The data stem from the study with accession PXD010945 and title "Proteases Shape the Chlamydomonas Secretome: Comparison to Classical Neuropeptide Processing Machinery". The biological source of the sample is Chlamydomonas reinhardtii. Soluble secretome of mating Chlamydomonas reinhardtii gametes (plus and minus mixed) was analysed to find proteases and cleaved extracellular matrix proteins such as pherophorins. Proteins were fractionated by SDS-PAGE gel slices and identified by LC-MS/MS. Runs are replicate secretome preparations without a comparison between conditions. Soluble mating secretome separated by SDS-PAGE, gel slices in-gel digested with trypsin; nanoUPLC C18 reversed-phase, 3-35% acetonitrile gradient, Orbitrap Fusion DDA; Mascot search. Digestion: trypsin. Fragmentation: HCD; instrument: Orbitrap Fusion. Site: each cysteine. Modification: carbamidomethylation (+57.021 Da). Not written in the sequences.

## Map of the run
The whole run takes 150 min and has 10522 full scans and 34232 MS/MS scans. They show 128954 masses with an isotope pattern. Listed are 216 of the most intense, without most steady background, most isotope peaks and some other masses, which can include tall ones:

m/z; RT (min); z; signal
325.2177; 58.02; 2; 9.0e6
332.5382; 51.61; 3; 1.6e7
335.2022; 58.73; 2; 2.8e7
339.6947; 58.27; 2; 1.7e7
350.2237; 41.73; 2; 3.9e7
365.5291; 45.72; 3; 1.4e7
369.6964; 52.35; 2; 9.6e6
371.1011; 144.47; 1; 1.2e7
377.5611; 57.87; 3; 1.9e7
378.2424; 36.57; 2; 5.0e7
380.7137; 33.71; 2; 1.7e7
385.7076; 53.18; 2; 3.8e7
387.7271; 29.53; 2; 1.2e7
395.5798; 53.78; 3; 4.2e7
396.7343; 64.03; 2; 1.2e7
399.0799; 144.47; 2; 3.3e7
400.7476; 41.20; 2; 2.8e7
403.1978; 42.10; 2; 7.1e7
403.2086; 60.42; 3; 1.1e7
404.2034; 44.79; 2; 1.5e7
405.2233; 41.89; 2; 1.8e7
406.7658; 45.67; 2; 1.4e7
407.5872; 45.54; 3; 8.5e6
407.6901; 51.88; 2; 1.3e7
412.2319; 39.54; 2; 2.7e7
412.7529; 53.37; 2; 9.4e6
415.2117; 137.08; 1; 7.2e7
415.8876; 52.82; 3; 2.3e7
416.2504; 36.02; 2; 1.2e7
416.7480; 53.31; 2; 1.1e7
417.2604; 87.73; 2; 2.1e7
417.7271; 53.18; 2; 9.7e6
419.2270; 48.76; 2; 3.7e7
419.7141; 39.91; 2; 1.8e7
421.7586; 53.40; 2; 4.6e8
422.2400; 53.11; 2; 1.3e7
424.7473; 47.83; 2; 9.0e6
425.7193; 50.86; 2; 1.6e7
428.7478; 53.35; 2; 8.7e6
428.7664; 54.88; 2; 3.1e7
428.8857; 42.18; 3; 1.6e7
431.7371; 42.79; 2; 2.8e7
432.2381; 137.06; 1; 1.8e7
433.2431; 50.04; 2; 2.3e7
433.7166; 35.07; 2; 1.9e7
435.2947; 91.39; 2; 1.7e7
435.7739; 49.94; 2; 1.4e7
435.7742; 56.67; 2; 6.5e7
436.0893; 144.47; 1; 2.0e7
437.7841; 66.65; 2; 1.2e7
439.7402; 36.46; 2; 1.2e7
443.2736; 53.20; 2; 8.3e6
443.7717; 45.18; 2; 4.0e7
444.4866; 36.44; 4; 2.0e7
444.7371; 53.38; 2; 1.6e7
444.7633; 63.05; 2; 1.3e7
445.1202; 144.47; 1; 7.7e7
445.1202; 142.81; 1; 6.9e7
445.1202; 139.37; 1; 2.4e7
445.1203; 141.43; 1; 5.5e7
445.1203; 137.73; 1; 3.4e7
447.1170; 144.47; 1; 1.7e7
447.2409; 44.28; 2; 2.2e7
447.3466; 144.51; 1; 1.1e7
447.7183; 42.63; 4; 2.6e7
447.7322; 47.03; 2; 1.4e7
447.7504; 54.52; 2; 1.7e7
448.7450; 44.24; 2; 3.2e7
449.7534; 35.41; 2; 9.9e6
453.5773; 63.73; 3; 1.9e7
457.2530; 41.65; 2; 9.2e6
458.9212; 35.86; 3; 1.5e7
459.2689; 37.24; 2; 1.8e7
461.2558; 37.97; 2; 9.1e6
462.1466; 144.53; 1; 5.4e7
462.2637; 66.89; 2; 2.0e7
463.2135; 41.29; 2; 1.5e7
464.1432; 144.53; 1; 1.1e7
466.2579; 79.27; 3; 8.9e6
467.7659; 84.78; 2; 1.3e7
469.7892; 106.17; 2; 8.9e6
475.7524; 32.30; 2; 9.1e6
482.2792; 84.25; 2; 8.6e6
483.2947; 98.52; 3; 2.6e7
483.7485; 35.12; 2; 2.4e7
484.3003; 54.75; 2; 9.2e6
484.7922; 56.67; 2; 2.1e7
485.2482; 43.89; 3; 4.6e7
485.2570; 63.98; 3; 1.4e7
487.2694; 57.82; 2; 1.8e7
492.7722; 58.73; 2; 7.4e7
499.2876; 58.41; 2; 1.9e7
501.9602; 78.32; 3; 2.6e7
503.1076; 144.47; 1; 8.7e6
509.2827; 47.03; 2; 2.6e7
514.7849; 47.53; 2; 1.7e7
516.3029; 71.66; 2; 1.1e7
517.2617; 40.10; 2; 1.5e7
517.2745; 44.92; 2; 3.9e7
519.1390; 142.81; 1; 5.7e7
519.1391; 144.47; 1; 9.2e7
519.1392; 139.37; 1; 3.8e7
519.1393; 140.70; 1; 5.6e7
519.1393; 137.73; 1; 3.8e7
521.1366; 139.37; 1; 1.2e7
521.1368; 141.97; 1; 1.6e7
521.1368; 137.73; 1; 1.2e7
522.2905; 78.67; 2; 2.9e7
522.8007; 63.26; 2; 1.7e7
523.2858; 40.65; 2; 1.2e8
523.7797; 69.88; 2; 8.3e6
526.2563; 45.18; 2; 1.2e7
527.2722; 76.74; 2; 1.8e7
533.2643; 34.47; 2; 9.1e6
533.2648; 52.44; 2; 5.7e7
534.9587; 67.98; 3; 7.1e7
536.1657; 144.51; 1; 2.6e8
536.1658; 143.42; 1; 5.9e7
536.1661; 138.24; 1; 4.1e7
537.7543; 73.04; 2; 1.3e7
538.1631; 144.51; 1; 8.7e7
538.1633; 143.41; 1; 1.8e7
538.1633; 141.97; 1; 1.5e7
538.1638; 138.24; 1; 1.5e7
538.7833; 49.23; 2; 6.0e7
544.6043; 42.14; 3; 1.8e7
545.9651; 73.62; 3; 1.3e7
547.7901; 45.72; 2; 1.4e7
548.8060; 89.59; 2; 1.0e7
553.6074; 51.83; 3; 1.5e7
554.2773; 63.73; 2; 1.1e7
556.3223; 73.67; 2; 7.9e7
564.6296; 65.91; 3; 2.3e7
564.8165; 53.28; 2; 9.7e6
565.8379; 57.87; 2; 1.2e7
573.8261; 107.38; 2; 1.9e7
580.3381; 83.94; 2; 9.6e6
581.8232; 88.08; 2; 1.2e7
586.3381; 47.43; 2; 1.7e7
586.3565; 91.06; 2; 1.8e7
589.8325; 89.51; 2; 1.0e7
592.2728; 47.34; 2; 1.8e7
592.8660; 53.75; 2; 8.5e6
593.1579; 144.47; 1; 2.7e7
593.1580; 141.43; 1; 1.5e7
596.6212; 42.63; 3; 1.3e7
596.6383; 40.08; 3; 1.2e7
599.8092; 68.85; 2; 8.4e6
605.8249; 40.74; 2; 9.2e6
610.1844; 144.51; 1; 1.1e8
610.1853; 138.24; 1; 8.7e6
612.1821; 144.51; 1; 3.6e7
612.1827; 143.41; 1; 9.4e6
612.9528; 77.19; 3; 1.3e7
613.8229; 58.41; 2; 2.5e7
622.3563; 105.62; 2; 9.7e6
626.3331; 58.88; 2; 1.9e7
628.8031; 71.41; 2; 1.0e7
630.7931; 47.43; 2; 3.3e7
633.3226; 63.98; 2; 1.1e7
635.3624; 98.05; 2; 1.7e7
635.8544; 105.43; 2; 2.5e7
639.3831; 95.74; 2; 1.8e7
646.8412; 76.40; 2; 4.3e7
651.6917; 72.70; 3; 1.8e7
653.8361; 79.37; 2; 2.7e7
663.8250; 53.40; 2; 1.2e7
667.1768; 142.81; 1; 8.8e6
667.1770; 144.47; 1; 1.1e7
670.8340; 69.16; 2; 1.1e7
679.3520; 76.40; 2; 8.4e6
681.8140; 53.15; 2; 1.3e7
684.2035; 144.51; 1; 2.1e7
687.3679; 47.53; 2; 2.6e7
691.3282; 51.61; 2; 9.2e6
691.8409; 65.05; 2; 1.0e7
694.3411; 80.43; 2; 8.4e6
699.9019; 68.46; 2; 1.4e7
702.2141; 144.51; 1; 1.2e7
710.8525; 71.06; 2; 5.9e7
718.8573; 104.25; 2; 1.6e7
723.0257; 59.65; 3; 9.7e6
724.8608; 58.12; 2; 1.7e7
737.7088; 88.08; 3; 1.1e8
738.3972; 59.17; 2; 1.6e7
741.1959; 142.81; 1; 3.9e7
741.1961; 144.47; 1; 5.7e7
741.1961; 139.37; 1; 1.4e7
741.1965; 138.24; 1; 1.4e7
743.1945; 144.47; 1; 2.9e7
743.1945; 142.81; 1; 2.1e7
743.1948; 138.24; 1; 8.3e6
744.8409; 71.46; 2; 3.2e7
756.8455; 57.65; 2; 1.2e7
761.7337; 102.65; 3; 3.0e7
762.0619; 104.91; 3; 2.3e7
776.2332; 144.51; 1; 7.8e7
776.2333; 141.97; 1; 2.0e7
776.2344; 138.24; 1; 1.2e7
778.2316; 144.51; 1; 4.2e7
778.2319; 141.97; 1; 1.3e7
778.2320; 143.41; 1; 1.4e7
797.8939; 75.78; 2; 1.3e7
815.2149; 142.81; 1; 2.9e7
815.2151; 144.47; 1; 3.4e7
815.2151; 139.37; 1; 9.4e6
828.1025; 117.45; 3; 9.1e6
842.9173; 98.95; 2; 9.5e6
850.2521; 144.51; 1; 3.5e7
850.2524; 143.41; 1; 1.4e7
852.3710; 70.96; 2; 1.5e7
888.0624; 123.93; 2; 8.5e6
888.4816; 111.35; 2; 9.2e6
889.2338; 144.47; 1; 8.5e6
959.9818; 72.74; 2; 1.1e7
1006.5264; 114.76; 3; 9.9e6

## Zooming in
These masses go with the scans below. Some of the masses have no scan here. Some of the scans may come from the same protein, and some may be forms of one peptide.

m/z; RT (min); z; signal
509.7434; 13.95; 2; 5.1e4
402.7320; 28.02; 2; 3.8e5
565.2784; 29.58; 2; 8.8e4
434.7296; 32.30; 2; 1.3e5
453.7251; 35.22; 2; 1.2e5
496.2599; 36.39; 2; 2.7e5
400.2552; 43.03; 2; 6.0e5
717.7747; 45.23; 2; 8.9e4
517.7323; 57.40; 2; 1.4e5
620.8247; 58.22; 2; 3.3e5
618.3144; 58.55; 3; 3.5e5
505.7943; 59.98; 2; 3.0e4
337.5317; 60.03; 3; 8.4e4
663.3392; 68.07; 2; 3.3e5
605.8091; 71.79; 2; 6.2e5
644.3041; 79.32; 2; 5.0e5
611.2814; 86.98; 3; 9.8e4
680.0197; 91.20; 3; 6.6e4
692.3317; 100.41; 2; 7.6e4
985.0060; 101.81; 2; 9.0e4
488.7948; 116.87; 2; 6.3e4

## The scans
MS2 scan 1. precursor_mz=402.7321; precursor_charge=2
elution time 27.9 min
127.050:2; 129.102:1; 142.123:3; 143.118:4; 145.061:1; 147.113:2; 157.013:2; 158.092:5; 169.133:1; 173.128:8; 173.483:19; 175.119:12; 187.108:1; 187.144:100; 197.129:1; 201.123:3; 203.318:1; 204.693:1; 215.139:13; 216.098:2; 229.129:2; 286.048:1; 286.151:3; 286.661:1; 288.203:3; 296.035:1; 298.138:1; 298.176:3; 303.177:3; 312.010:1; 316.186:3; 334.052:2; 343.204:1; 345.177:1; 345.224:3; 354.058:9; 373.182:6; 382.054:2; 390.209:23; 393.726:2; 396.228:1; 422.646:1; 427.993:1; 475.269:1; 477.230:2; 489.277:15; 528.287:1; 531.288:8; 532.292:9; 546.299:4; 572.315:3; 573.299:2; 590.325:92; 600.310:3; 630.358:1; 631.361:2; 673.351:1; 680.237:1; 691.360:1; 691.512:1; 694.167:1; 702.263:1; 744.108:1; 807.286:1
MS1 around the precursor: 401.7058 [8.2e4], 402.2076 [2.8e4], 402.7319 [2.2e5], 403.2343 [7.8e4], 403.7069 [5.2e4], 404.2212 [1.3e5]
Assigned peaks:
ion	m/z
y1 +R	175.119
y3 +GA	303.177
y4 +S	390.209
y5 +V	489.277
y6 +T	590.325
b2 +TI	215.139
b3 +T	316.186
y1-NH3	158.092
y2-NH3	229.129
y3-NH3	286.151
y4-NH3	373.182
y6-H2O	572.315
y6-NH3	573.299
y6-H2O^2	286.661
y7-H2O^2	343.204
b2-H2O	197.129
b3-H2O	298.176
a2	187.144
p-H2O^2	393.726
internal SG-H2O	127.050
internal SG	145.061
internal TV-CO	173.128
internal VS	187.108
internal TV	201.123
internal SGA	216.098
internal TVSG	345.177
Match: TITVSGAR
Confidence: confident, 99%

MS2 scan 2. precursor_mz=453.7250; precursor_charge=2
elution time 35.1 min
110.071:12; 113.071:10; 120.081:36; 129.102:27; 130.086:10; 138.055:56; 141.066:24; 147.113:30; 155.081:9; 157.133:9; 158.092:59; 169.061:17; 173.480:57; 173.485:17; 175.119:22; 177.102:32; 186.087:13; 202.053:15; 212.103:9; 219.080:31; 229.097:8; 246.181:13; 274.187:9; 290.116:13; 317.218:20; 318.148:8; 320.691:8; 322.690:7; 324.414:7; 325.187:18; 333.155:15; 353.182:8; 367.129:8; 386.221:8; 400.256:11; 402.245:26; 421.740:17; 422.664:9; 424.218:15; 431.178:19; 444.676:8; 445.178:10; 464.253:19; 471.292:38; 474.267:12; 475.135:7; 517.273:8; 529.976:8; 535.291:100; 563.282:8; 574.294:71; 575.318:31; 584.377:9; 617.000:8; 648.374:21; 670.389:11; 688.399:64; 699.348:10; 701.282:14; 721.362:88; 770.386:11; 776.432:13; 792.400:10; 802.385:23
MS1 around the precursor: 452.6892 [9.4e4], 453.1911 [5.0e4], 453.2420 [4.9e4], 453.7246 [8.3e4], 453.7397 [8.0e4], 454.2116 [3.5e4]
Assigned peaks:
ion	m/z
y1 +R	175.119
y2 +V	274.187
y3 +Q	402.245
y4 +D	517.273
y5 +G	574.294
y6 +F	721.362
y7 +A	792.400
b2 +NA	186.087
b3 +F	333.155
b2-NH3	169.061
a2	158.092
F immonium	120.081
Match: NAFGDQVR
Confidence: confident, 99%
Probably mixed in: EGALAM[Oxidation]AVK/2 at m/z 453.24, with y1 147.113, y2 246.181, y3 317.218, y4 464.253, y5 535.291, y6 648.374, y8 776.432

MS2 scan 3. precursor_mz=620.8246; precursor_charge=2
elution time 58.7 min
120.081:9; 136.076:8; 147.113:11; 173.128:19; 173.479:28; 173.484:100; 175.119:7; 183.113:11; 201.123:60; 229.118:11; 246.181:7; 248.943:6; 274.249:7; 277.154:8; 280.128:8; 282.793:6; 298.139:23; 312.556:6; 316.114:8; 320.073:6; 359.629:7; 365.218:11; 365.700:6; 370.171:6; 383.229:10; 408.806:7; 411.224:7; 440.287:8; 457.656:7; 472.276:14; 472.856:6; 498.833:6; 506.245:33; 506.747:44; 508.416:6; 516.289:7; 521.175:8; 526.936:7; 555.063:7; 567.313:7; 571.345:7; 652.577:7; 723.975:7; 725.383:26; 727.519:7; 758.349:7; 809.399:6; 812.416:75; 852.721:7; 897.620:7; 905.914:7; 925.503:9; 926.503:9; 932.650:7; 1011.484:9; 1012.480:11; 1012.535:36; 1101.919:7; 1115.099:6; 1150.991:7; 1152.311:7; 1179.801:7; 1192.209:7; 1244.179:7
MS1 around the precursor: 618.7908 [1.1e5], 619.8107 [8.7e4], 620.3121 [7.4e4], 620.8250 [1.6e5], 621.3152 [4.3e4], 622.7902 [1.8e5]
Assigned peaks:
ion	m/z
y1 +K	147.113
y2 +V	246.181
y5 +YSA	567.313
y7 +GT	725.383
y8 +S	812.416
y9 +I	925.503
y10 +S	1012.535
b2 +EV	229.118
b3-H2O	298.139
b4-H2O	411.224
a2	201.123
Y immonium	136.076
y9 M+1	926.503
Match: EVSISGTYSAVK
Confidence: confident, 99%

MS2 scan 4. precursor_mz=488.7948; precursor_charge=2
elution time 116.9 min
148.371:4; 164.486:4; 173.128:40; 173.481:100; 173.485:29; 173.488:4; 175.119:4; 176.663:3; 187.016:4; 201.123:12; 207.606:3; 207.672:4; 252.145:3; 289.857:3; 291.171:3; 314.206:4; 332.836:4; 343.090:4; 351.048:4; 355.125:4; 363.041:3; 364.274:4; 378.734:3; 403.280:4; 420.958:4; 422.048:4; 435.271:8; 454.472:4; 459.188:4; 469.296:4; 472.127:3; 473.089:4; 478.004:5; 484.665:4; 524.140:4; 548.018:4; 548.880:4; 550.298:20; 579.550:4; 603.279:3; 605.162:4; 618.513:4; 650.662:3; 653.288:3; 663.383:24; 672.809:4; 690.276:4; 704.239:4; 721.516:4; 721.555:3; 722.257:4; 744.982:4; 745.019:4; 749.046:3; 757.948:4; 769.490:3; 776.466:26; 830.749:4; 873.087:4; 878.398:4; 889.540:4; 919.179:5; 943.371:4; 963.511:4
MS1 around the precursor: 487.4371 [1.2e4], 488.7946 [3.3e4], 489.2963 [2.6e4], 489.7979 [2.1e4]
Assigned peaks:
ion	m/z
y1 +R	175.119
y3 +LF	435.271
y4 +D	550.298
y5 +L	663.383
y6 +L	776.466
b2 +SL	201.123
b3 +L	314.206
a2	173.128
Match: SLLLDLFR
Confidence: confident, 99%

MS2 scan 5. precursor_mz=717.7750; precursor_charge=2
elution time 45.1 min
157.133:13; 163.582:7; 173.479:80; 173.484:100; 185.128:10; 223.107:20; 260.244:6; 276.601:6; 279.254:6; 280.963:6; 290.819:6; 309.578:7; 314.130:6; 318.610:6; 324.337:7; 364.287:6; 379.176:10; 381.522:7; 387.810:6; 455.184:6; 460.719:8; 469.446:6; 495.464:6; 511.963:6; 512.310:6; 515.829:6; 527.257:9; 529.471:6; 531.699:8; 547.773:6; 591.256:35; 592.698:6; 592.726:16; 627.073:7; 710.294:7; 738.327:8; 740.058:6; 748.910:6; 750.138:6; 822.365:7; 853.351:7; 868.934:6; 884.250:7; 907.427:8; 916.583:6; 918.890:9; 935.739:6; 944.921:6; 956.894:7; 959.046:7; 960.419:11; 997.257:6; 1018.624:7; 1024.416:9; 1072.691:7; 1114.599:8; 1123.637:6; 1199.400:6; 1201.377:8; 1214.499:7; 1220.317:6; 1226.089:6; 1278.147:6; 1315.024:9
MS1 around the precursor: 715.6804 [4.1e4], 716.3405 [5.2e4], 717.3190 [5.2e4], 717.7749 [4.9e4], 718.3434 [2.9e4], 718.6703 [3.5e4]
Assigned peaks:
ion	m/z
y3 +GM[Oxidation]R	379.176
y5 +PD	591.256
y6 +F	738.327
y7 +D	853.351
y9 +GN	1024.416
y10^2 +C	592.726
y5-CH4SO	527.257
y9-CH4SO	960.419
a2	223.107
Match: SYCGNDFPDGM[Oxidation]R
Confidence: confident, 99%

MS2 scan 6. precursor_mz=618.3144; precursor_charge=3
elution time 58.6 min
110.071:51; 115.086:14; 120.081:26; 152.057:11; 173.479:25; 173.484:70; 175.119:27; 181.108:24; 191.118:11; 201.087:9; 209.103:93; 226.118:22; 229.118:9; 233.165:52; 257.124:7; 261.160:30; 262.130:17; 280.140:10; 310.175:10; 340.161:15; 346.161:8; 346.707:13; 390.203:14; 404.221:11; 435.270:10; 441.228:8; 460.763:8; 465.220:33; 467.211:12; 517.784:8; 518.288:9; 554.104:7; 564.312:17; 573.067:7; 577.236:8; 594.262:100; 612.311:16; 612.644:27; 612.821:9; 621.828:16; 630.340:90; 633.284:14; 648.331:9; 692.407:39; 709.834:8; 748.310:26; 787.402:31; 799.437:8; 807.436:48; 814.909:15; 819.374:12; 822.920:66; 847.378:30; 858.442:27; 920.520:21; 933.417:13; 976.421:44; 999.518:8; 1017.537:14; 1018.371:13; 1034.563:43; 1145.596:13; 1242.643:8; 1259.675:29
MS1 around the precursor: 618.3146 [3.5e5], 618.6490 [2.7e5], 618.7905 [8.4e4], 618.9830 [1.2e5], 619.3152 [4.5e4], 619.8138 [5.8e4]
Assigned peaks:
ion	m/z
y1 +R	175.119
y3 +FL	435.270
y4 +E	564.312
y5 +K	692.407
y5^2	346.707
y6 +D	807.436
y6^2	404.221
y7 +I	920.520
y7^2	460.763
y8 +N	1034.563
y8^2	517.784
y10 +PQ	1259.675
y10^2	630.340
y13^2 +GQE	787.402
y14^2 +A	822.920
y15^2 +A	858.442
b2 +HA	209.103
b3 +A	280.140
b5 +GQ	465.220
b6 +E	594.262
b7^2 +P	346.161
b8 +Q	819.374
b9 +N	933.417
b9^2	467.211
b13^2	709.834
y8-NH3	1017.537
y9-NH3	1145.596
y10-NH3	1242.643
y10-NH3^2	621.828
b3-H2O	262.130
b6-NH3	577.236
a2	181.108
p-H2O^3	612.311
p-NH3^3	612.644
internal PQ	226.118
internal ID	229.118
internal FL-CO	233.165
internal AGQ	257.124
internal FL	261.160
internal PQN	340.161
internal EFL	390.203
H immonium	110.071
F immonium	120.081
y8^2 M+1	518.288
Match: HAAGQEPQNIDKEFLR
Confidence: confident, 99%

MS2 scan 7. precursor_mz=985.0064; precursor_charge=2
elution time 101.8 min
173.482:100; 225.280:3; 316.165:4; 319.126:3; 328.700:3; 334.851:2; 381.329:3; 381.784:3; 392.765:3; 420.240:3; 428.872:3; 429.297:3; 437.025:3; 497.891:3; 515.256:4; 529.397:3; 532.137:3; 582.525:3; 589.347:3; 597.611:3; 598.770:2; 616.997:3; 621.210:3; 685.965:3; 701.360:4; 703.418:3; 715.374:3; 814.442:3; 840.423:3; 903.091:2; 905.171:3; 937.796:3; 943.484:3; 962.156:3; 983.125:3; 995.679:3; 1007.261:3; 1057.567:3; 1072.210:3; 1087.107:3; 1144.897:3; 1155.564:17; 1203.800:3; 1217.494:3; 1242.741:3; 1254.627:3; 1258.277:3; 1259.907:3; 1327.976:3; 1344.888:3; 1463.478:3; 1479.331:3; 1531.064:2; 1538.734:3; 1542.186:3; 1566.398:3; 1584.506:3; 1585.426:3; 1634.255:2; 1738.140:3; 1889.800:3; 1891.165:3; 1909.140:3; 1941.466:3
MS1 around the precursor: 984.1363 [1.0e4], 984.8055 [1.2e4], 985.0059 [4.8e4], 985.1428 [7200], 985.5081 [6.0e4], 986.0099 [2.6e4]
Assigned peaks:
ion	m/z
y8	943.484
y10 +PD	1155.564
b7	715.374
b8 +V	814.442
b12	1254.627
y15-H2O^2	840.423
Match: ITGQPFAVPDLDTPINDR
Confidence: tentative, 60%

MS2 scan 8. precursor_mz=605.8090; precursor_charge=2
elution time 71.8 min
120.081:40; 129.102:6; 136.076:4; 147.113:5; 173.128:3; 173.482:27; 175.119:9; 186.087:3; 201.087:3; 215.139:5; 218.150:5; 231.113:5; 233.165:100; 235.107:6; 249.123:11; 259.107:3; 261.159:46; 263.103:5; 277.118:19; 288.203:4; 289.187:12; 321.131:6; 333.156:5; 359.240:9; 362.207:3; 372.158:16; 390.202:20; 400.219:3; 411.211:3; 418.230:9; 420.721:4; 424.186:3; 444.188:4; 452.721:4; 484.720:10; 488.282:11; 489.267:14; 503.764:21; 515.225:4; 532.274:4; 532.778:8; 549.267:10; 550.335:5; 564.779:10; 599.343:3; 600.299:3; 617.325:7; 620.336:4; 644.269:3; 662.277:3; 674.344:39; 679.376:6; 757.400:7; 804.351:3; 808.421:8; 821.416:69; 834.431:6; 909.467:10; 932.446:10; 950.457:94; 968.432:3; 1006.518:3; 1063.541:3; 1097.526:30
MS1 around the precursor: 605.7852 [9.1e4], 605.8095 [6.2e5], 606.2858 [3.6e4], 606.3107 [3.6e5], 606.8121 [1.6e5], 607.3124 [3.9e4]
Assigned peaks:
ion	m/z
y1 +K	147.113
y2 +A	218.150
y3 +A	289.187
y4 +E	418.230
y5 +A	489.267
y6 +Q	617.325
y7 +G	674.344
y8 +F	821.416
y8^2	411.211
y9 +E	950.457
y10 +F	1097.526
y10^2	549.267
b2 +IF	261.159
b3 +E	390.202
y1-H2O	129.102
y4-H2O	400.219
y6-NH3	600.299
y9-H2O	932.446
a2	233.165
a3	362.207
internal GQ	186.087
internal AE	201.087
internal FE-CO	249.123
internal FE-H2O	259.107
internal FE	277.118
internal FGQ	333.156
internal FEF	424.186
F immonium	120.081
Match: IFEFGQAEAAK
Confidence: confident, 99%

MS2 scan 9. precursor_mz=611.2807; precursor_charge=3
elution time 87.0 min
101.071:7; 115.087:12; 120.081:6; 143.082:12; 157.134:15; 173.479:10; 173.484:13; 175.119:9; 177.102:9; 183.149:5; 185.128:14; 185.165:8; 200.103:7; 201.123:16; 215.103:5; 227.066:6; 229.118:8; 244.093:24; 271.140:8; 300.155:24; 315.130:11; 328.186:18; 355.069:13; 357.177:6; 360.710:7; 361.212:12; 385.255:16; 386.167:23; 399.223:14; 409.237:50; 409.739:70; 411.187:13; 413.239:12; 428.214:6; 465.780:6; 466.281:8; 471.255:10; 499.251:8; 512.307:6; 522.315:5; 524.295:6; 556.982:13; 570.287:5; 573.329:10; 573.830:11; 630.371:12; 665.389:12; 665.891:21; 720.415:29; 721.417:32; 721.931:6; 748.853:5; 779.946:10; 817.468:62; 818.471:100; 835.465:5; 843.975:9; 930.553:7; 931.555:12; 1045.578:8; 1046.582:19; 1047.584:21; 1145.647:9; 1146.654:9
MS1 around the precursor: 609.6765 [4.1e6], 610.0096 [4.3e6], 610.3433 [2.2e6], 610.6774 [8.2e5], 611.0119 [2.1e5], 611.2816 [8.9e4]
Assigned peaks:
ion	m/z
y13^2	748.853
a2	177.102
F immonium	120.081
Match: GFMTGSTDTSLWTHYK
Confidence: tentative, 60%
Alternative assignments: GEQAALIWEGNDENER with an M+1 precursor [doubtful, 5%]

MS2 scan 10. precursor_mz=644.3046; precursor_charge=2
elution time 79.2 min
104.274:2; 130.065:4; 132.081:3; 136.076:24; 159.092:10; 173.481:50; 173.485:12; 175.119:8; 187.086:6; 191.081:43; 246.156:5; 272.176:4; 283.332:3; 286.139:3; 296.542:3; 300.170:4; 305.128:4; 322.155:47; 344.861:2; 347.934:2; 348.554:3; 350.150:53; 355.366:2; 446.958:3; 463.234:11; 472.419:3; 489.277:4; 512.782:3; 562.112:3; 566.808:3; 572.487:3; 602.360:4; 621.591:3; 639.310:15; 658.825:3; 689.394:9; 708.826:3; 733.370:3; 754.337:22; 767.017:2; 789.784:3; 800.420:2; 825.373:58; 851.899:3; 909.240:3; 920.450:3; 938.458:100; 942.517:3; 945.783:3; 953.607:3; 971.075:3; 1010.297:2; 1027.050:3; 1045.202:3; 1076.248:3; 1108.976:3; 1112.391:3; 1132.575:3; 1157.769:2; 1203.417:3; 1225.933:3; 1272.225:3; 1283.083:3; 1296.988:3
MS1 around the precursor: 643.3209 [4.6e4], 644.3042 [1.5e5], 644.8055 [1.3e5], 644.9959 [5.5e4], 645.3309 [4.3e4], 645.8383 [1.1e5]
Assigned peaks:
ion	m/z
y1 +R	175.119
y2 +A	246.156
y5 +TYE	639.310
y6 +D	754.337
y7 +A	825.373
y8 +L	938.458
b2 +YW	350.150
b3 +L	463.234
y8-H2O	920.450
a2	322.155
internal WL-CO	272.176
internal WL	300.170
Y immonium	136.076
W immonium	159.092
Match: YWLADTYEAR
Confidence: confident, 99%

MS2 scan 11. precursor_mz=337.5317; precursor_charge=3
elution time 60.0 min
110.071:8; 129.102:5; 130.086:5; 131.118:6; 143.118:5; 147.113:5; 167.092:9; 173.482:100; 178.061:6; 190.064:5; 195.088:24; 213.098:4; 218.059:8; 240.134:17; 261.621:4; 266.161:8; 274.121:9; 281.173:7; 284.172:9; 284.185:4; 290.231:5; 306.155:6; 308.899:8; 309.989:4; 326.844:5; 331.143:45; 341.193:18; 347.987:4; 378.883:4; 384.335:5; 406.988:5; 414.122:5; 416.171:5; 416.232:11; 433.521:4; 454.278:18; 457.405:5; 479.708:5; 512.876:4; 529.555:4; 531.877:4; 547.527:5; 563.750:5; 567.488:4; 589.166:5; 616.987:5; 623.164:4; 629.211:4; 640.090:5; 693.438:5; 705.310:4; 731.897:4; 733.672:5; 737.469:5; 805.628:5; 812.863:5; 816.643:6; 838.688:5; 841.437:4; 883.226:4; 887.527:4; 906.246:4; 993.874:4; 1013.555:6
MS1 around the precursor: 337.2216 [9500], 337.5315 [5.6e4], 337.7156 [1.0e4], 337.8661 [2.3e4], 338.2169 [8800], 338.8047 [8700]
Assigned peaks:
ion	m/z
y1 +K	147.113
y2 +H	284.172
y3 +G	341.193
y4 +I	454.278
y5^2 +L	284.185
y7 +GL	737.469
b2 +LC	274.121
b3 +G	331.143
y1-H2O	129.102
y1-NH3	130.086
y2-H2O	266.161
H immonium	110.071
Match: LCGLLIGHK
Confidence: confident, 99%

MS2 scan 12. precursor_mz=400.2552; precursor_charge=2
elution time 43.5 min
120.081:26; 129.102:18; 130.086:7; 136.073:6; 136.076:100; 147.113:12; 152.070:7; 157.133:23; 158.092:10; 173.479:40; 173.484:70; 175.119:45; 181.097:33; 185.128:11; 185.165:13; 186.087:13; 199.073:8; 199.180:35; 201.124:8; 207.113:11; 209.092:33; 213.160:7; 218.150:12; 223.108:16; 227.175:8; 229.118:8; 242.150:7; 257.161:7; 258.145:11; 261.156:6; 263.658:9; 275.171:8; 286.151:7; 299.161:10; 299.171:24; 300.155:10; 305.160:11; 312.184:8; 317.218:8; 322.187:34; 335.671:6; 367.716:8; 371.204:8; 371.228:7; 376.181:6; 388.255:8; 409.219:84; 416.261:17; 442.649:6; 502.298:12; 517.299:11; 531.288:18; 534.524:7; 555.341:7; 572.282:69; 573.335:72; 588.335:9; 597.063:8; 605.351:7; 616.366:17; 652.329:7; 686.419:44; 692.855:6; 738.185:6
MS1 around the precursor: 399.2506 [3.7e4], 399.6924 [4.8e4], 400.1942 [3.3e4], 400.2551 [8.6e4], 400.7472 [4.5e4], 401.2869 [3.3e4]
Assigned peaks:
ion	m/z
y1 +K	147.113
y2 +Q	275.171
y3 +L	388.255
y4 +N	502.298
y5 +A	573.335
y6 +L	686.419
b2 +IL	227.175
y1-H2O	129.102
y1-NH3	130.086
y2-H2O	257.161
y2-NH3	258.145
y3-NH3	371.228
a2	199.180
Match: ILANLQK
Confidence: confident, 99%

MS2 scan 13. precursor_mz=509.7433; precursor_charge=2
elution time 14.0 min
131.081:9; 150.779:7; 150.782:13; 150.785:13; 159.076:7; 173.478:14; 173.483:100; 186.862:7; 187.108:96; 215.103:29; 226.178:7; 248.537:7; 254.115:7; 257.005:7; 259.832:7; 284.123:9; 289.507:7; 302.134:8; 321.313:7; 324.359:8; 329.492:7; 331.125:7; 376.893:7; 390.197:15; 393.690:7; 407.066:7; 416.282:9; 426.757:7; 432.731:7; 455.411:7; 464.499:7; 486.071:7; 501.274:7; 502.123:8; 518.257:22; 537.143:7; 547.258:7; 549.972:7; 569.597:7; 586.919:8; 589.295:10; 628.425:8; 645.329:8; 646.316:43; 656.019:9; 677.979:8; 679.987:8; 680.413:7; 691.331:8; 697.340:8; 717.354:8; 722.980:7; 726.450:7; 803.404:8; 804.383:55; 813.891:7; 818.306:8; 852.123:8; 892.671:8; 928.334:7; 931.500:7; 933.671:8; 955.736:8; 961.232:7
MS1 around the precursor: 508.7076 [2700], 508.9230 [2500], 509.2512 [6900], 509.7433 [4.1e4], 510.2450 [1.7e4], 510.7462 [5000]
Assigned peaks:
ion	m/z
y4	390.197
y6 +GA	518.257
y7 +A	589.295
y8 +G	646.316
y9 +A	717.354
y10 +S	804.383
b2 +DV	215.103
b3 +S	302.134
y10-H2O^2	393.690
b3-H2O	284.123
a2	187.108
Match: DVSAGAGAN[Deamidated]GAK
Confidence: fairly confident, 95%

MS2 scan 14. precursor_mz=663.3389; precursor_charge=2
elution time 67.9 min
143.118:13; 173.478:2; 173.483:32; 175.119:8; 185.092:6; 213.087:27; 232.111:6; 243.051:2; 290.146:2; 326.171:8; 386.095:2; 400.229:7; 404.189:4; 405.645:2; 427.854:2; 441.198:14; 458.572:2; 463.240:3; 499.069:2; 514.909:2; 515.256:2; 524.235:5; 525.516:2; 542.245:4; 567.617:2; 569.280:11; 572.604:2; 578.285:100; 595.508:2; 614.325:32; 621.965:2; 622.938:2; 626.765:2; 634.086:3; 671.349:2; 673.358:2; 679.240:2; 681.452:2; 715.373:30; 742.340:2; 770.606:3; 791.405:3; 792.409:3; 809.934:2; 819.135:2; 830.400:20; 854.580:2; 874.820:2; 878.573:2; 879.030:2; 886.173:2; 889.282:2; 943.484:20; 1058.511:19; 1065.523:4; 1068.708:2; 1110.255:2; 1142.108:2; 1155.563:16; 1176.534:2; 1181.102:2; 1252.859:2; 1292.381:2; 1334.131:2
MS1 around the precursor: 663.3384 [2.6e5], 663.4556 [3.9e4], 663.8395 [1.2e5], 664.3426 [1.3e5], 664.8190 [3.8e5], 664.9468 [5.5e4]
Assigned peaks:
ion	m/z
y1 +R	175.119
y2 +D	290.146
y3 +N	404.189
y5 +PI	614.325
y6 +T	715.373
y7 +D	830.400
y8 +L	943.484
y9 +D	1058.511
y10 +P	1155.563
y10^2	578.285
y8-H2O^2	463.240
y10-H2O^2	569.280
a2	143.118
internal PD-CO	185.092
internal PD	213.087
internal PDL	326.171
internal PDLD	441.198
internal PDLDT	542.245
Match: AVPDLDTPINDR
Confidence: confident, 99%

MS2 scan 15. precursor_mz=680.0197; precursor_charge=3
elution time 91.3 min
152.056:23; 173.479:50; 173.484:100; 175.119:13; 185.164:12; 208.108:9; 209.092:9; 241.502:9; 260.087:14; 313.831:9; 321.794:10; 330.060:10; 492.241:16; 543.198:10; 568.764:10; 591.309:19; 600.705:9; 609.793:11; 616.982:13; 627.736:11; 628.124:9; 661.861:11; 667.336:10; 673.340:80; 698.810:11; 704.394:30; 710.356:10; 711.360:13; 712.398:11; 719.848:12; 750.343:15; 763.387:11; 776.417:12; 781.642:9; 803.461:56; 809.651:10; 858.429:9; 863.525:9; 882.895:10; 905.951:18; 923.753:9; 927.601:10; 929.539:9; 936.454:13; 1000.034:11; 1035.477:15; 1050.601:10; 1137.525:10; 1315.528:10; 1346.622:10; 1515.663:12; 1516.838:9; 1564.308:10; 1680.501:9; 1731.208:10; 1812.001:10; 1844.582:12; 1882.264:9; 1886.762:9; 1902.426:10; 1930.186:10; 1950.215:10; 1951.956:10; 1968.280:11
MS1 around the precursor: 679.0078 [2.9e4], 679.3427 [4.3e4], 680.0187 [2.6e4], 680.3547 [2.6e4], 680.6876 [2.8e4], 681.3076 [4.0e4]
Assigned peaks:
ion	m/z
y1 +R	175.119
y4 +TTD	492.241
y5 +V	591.309
y6 +I	704.394
y7 +V	803.461
b6	750.343
b9 +LGD	1035.477
b10^2 +T	568.764
Match: VRDTYDLGDTVVIVTTDR
Confidence: fairly confident, 90%

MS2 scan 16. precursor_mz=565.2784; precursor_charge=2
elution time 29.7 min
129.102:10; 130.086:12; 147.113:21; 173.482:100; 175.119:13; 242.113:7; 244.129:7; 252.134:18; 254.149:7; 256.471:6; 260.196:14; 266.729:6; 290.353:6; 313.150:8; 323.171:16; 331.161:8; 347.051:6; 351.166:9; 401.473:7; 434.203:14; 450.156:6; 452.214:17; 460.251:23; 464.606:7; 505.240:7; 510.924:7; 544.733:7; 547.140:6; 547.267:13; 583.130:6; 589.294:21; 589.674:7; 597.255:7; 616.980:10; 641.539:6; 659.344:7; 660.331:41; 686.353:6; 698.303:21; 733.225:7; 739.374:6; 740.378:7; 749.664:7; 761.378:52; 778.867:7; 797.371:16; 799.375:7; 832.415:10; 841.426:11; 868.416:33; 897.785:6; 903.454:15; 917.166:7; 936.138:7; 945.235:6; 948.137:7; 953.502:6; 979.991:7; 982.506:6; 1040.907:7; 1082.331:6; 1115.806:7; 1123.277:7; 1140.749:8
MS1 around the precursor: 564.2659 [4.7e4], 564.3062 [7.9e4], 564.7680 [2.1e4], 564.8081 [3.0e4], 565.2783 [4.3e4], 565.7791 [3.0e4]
Assigned peaks:
ion	m/z
y1 +R	175.119
y4 +AVD	460.251
y5 +E	589.294
y6 +A	660.331
y7 +T	761.378
y8 +A	832.415
y9 +A	903.454
b4-H2O	351.166
b5-H2O	452.214
internal AAT	244.129
Match: EPAATAEAVDR
Confidence: confident, 99%
Probably mixed in: ASTAVTTDM[Oxidation]SK/2 at m/z 564.27, with y1 147.113, b4 331.161, y5 597.255, y6 698.303, y7 797.371

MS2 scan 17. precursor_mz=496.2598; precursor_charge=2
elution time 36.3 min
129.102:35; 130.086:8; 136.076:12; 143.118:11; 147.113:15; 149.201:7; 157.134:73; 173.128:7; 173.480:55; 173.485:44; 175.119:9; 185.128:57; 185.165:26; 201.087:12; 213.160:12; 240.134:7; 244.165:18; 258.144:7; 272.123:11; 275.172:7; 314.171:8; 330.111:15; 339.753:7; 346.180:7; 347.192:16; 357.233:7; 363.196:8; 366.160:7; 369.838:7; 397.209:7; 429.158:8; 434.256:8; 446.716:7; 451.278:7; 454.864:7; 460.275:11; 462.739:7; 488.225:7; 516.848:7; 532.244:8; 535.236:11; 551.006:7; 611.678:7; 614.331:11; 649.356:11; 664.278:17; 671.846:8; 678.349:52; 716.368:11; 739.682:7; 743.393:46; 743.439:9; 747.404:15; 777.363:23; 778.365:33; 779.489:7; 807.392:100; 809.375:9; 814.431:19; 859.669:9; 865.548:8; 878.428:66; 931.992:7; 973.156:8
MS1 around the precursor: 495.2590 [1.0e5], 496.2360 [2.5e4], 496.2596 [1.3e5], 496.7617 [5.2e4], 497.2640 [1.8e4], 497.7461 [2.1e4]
Assigned peaks:
ion	m/z
y1 +K	147.113
y3 +AE	347.192
y4 +I	460.275
y6 +AM[Oxidation]	678.349
y7 +E	807.392
y8 +A	878.428
b2 +LA	185.128
b3 +E	314.171
b5 +AM[Oxidation]	532.244
b7 +IA	716.368
y1-H2O	129.102
y1-NH3	130.086
y2-H2O	258.144
y7-CH4SO	743.393
y8-CH4SO	814.431
a2	157.134
internal AEA	272.123
Match: LAEAM[Oxidation]IAEK
Confidence: confident, 99%

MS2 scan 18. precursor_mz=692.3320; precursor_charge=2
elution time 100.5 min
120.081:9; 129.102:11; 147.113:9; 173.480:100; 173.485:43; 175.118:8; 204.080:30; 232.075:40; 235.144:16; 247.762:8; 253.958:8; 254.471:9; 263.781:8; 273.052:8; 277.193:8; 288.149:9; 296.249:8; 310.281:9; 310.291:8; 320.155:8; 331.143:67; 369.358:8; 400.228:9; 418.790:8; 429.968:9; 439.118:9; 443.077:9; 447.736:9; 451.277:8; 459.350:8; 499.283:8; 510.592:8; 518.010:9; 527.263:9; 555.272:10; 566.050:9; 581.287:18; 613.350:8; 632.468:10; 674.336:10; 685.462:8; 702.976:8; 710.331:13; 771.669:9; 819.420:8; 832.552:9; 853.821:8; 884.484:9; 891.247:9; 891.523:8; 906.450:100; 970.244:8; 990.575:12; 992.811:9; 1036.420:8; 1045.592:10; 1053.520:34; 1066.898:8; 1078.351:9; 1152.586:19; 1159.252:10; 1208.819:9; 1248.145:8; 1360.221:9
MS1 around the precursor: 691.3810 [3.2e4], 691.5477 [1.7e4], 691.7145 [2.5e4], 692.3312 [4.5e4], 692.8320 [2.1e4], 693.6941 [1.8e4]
Assigned peaks:
ion	m/z
y1 +R	175.118
y4 +FVC	581.287
y5 +E	710.331
y7 +PV	906.450
y8 +F	1053.520
y8^2	527.263
y9 +V	1152.586
b2 +CA	232.075
b3 +V	331.143
b6 +FPV	674.336
a2	204.080
F immonium	120.081
Match: CAVFPVEFVCR
Confidence: confident, 99%

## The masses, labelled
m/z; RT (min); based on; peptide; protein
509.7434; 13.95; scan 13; DVSAGAGAN[Deamidated]GAK; K Homology domain-containing protein (A8J3F8)
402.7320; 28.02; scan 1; TITVSGAR; K Homology domain-containing protein (A8J3F8)
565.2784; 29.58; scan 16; EPAATAEAVDR; NIF system FeS cluster assembly NifU C-terminal domain-containing protein (A0A2K3CPM4)
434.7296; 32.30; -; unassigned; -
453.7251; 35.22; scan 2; NAFGDQVR; NIF system FeS cluster assembly NifU C-terminal domain-containing protein (A0A2K3CPM4)
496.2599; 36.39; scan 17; LAEAM[Oxidation]IAEK; K Homology domain-containing protein (A8J3F8)
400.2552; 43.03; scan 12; ILANLQK; Phosphoribosylaminoimidazole-succinocarboxamide synthase, chloroplastic (A8JBQ5)
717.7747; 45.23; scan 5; SYCGNDFPDGM[Oxidation]R; Phosphoribosylaminoimidazole-succinocarboxamide synthase, chloroplastic (A8JBQ5)
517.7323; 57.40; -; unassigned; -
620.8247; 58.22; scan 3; EVSISGTYSAVK; K Homology domain-containing protein (A8J3F8)
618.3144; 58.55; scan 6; HAAGQEPQNIDKEFLR; Phosphoribosylaminoimidazole-succinocarboxamide synthase, chloroplastic (A8JBQ5)
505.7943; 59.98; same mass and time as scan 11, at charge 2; LCGLLIGHK; K Homology domain-containing protein (A8J3F8)
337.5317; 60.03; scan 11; LCGLLIGHK; K Homology domain-containing protein (A8J3F8)
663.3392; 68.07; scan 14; AVPDLDTPINDR; Phosphoribosylaminoimidazole-succinocarboxamide synthase, chloroplastic (A8JBQ5)
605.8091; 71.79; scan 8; IFEFGQAEAAK; Phosphoribosylaminoimidazole-succinocarboxamide synthase, chloroplastic (A8JBQ5)
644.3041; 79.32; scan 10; YWLADTYEAR; Phosphoribosylaminoimidazole-succinocarboxamide synthase, chloroplastic (A8JBQ5)
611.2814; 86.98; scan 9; GFMTGSTDTSLWTHYK (uncertain); Phosphoribosylaminoimidazole-succinocarboxamide synthase, chloroplastic (A8JBQ5), if the peptide is right
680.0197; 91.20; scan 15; VRDTYDLGDTVVIVTTDR; Phosphoribosylaminoimidazole-succinocarboxamide synthase, chloroplastic (A8JBQ5)
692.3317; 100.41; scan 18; CAVFPVEFVCR; Phosphoribosylaminoimidazole-succinocarboxamide synthase, chloroplastic (A8JBQ5)
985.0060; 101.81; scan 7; ITGQPFAVPDLDTPINDR (uncertain); Phosphoribosylaminoimidazole-succinocarboxamide synthase, chloroplastic (A8JBQ5), if the peptide is right
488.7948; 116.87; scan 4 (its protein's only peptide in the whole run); SLLLDLFR; Ribosome production factor 2 homolog (A8IWU0) (rests on one peptide)

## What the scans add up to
- Scans 1, 3, 11, 13 and 17: 5 peptides of K Homology domain-containing protein (CHLRE_16g672750v5, A8J3F8). These scans cover residues 116-127, 151-159, 190-197 and 300-320 of its 338 residues.
- Scans 2 and 16: 2 peptides of NIF system FeS cluster assembly NifU C-terminal domain-containing protein (CHLRE_17g710800v5, A0A2K3CPM4). These scans cover residues 401-408 and 417-427 of its 484 residues.
- Scans 5, 6, 8, 10, 12, 14, 15 and 18: 8 peptides of Phosphoribosylaminoimidazole-succinocarboxamide synthase, chloroplastic (CHLRE_03g202113v5, A8JBQ5). These scans cover residues 78-95, 146-156, 177-188, 237-247, 281-306 and 349-367 of its 372 residues. Scans 7 and 9 may belong here too.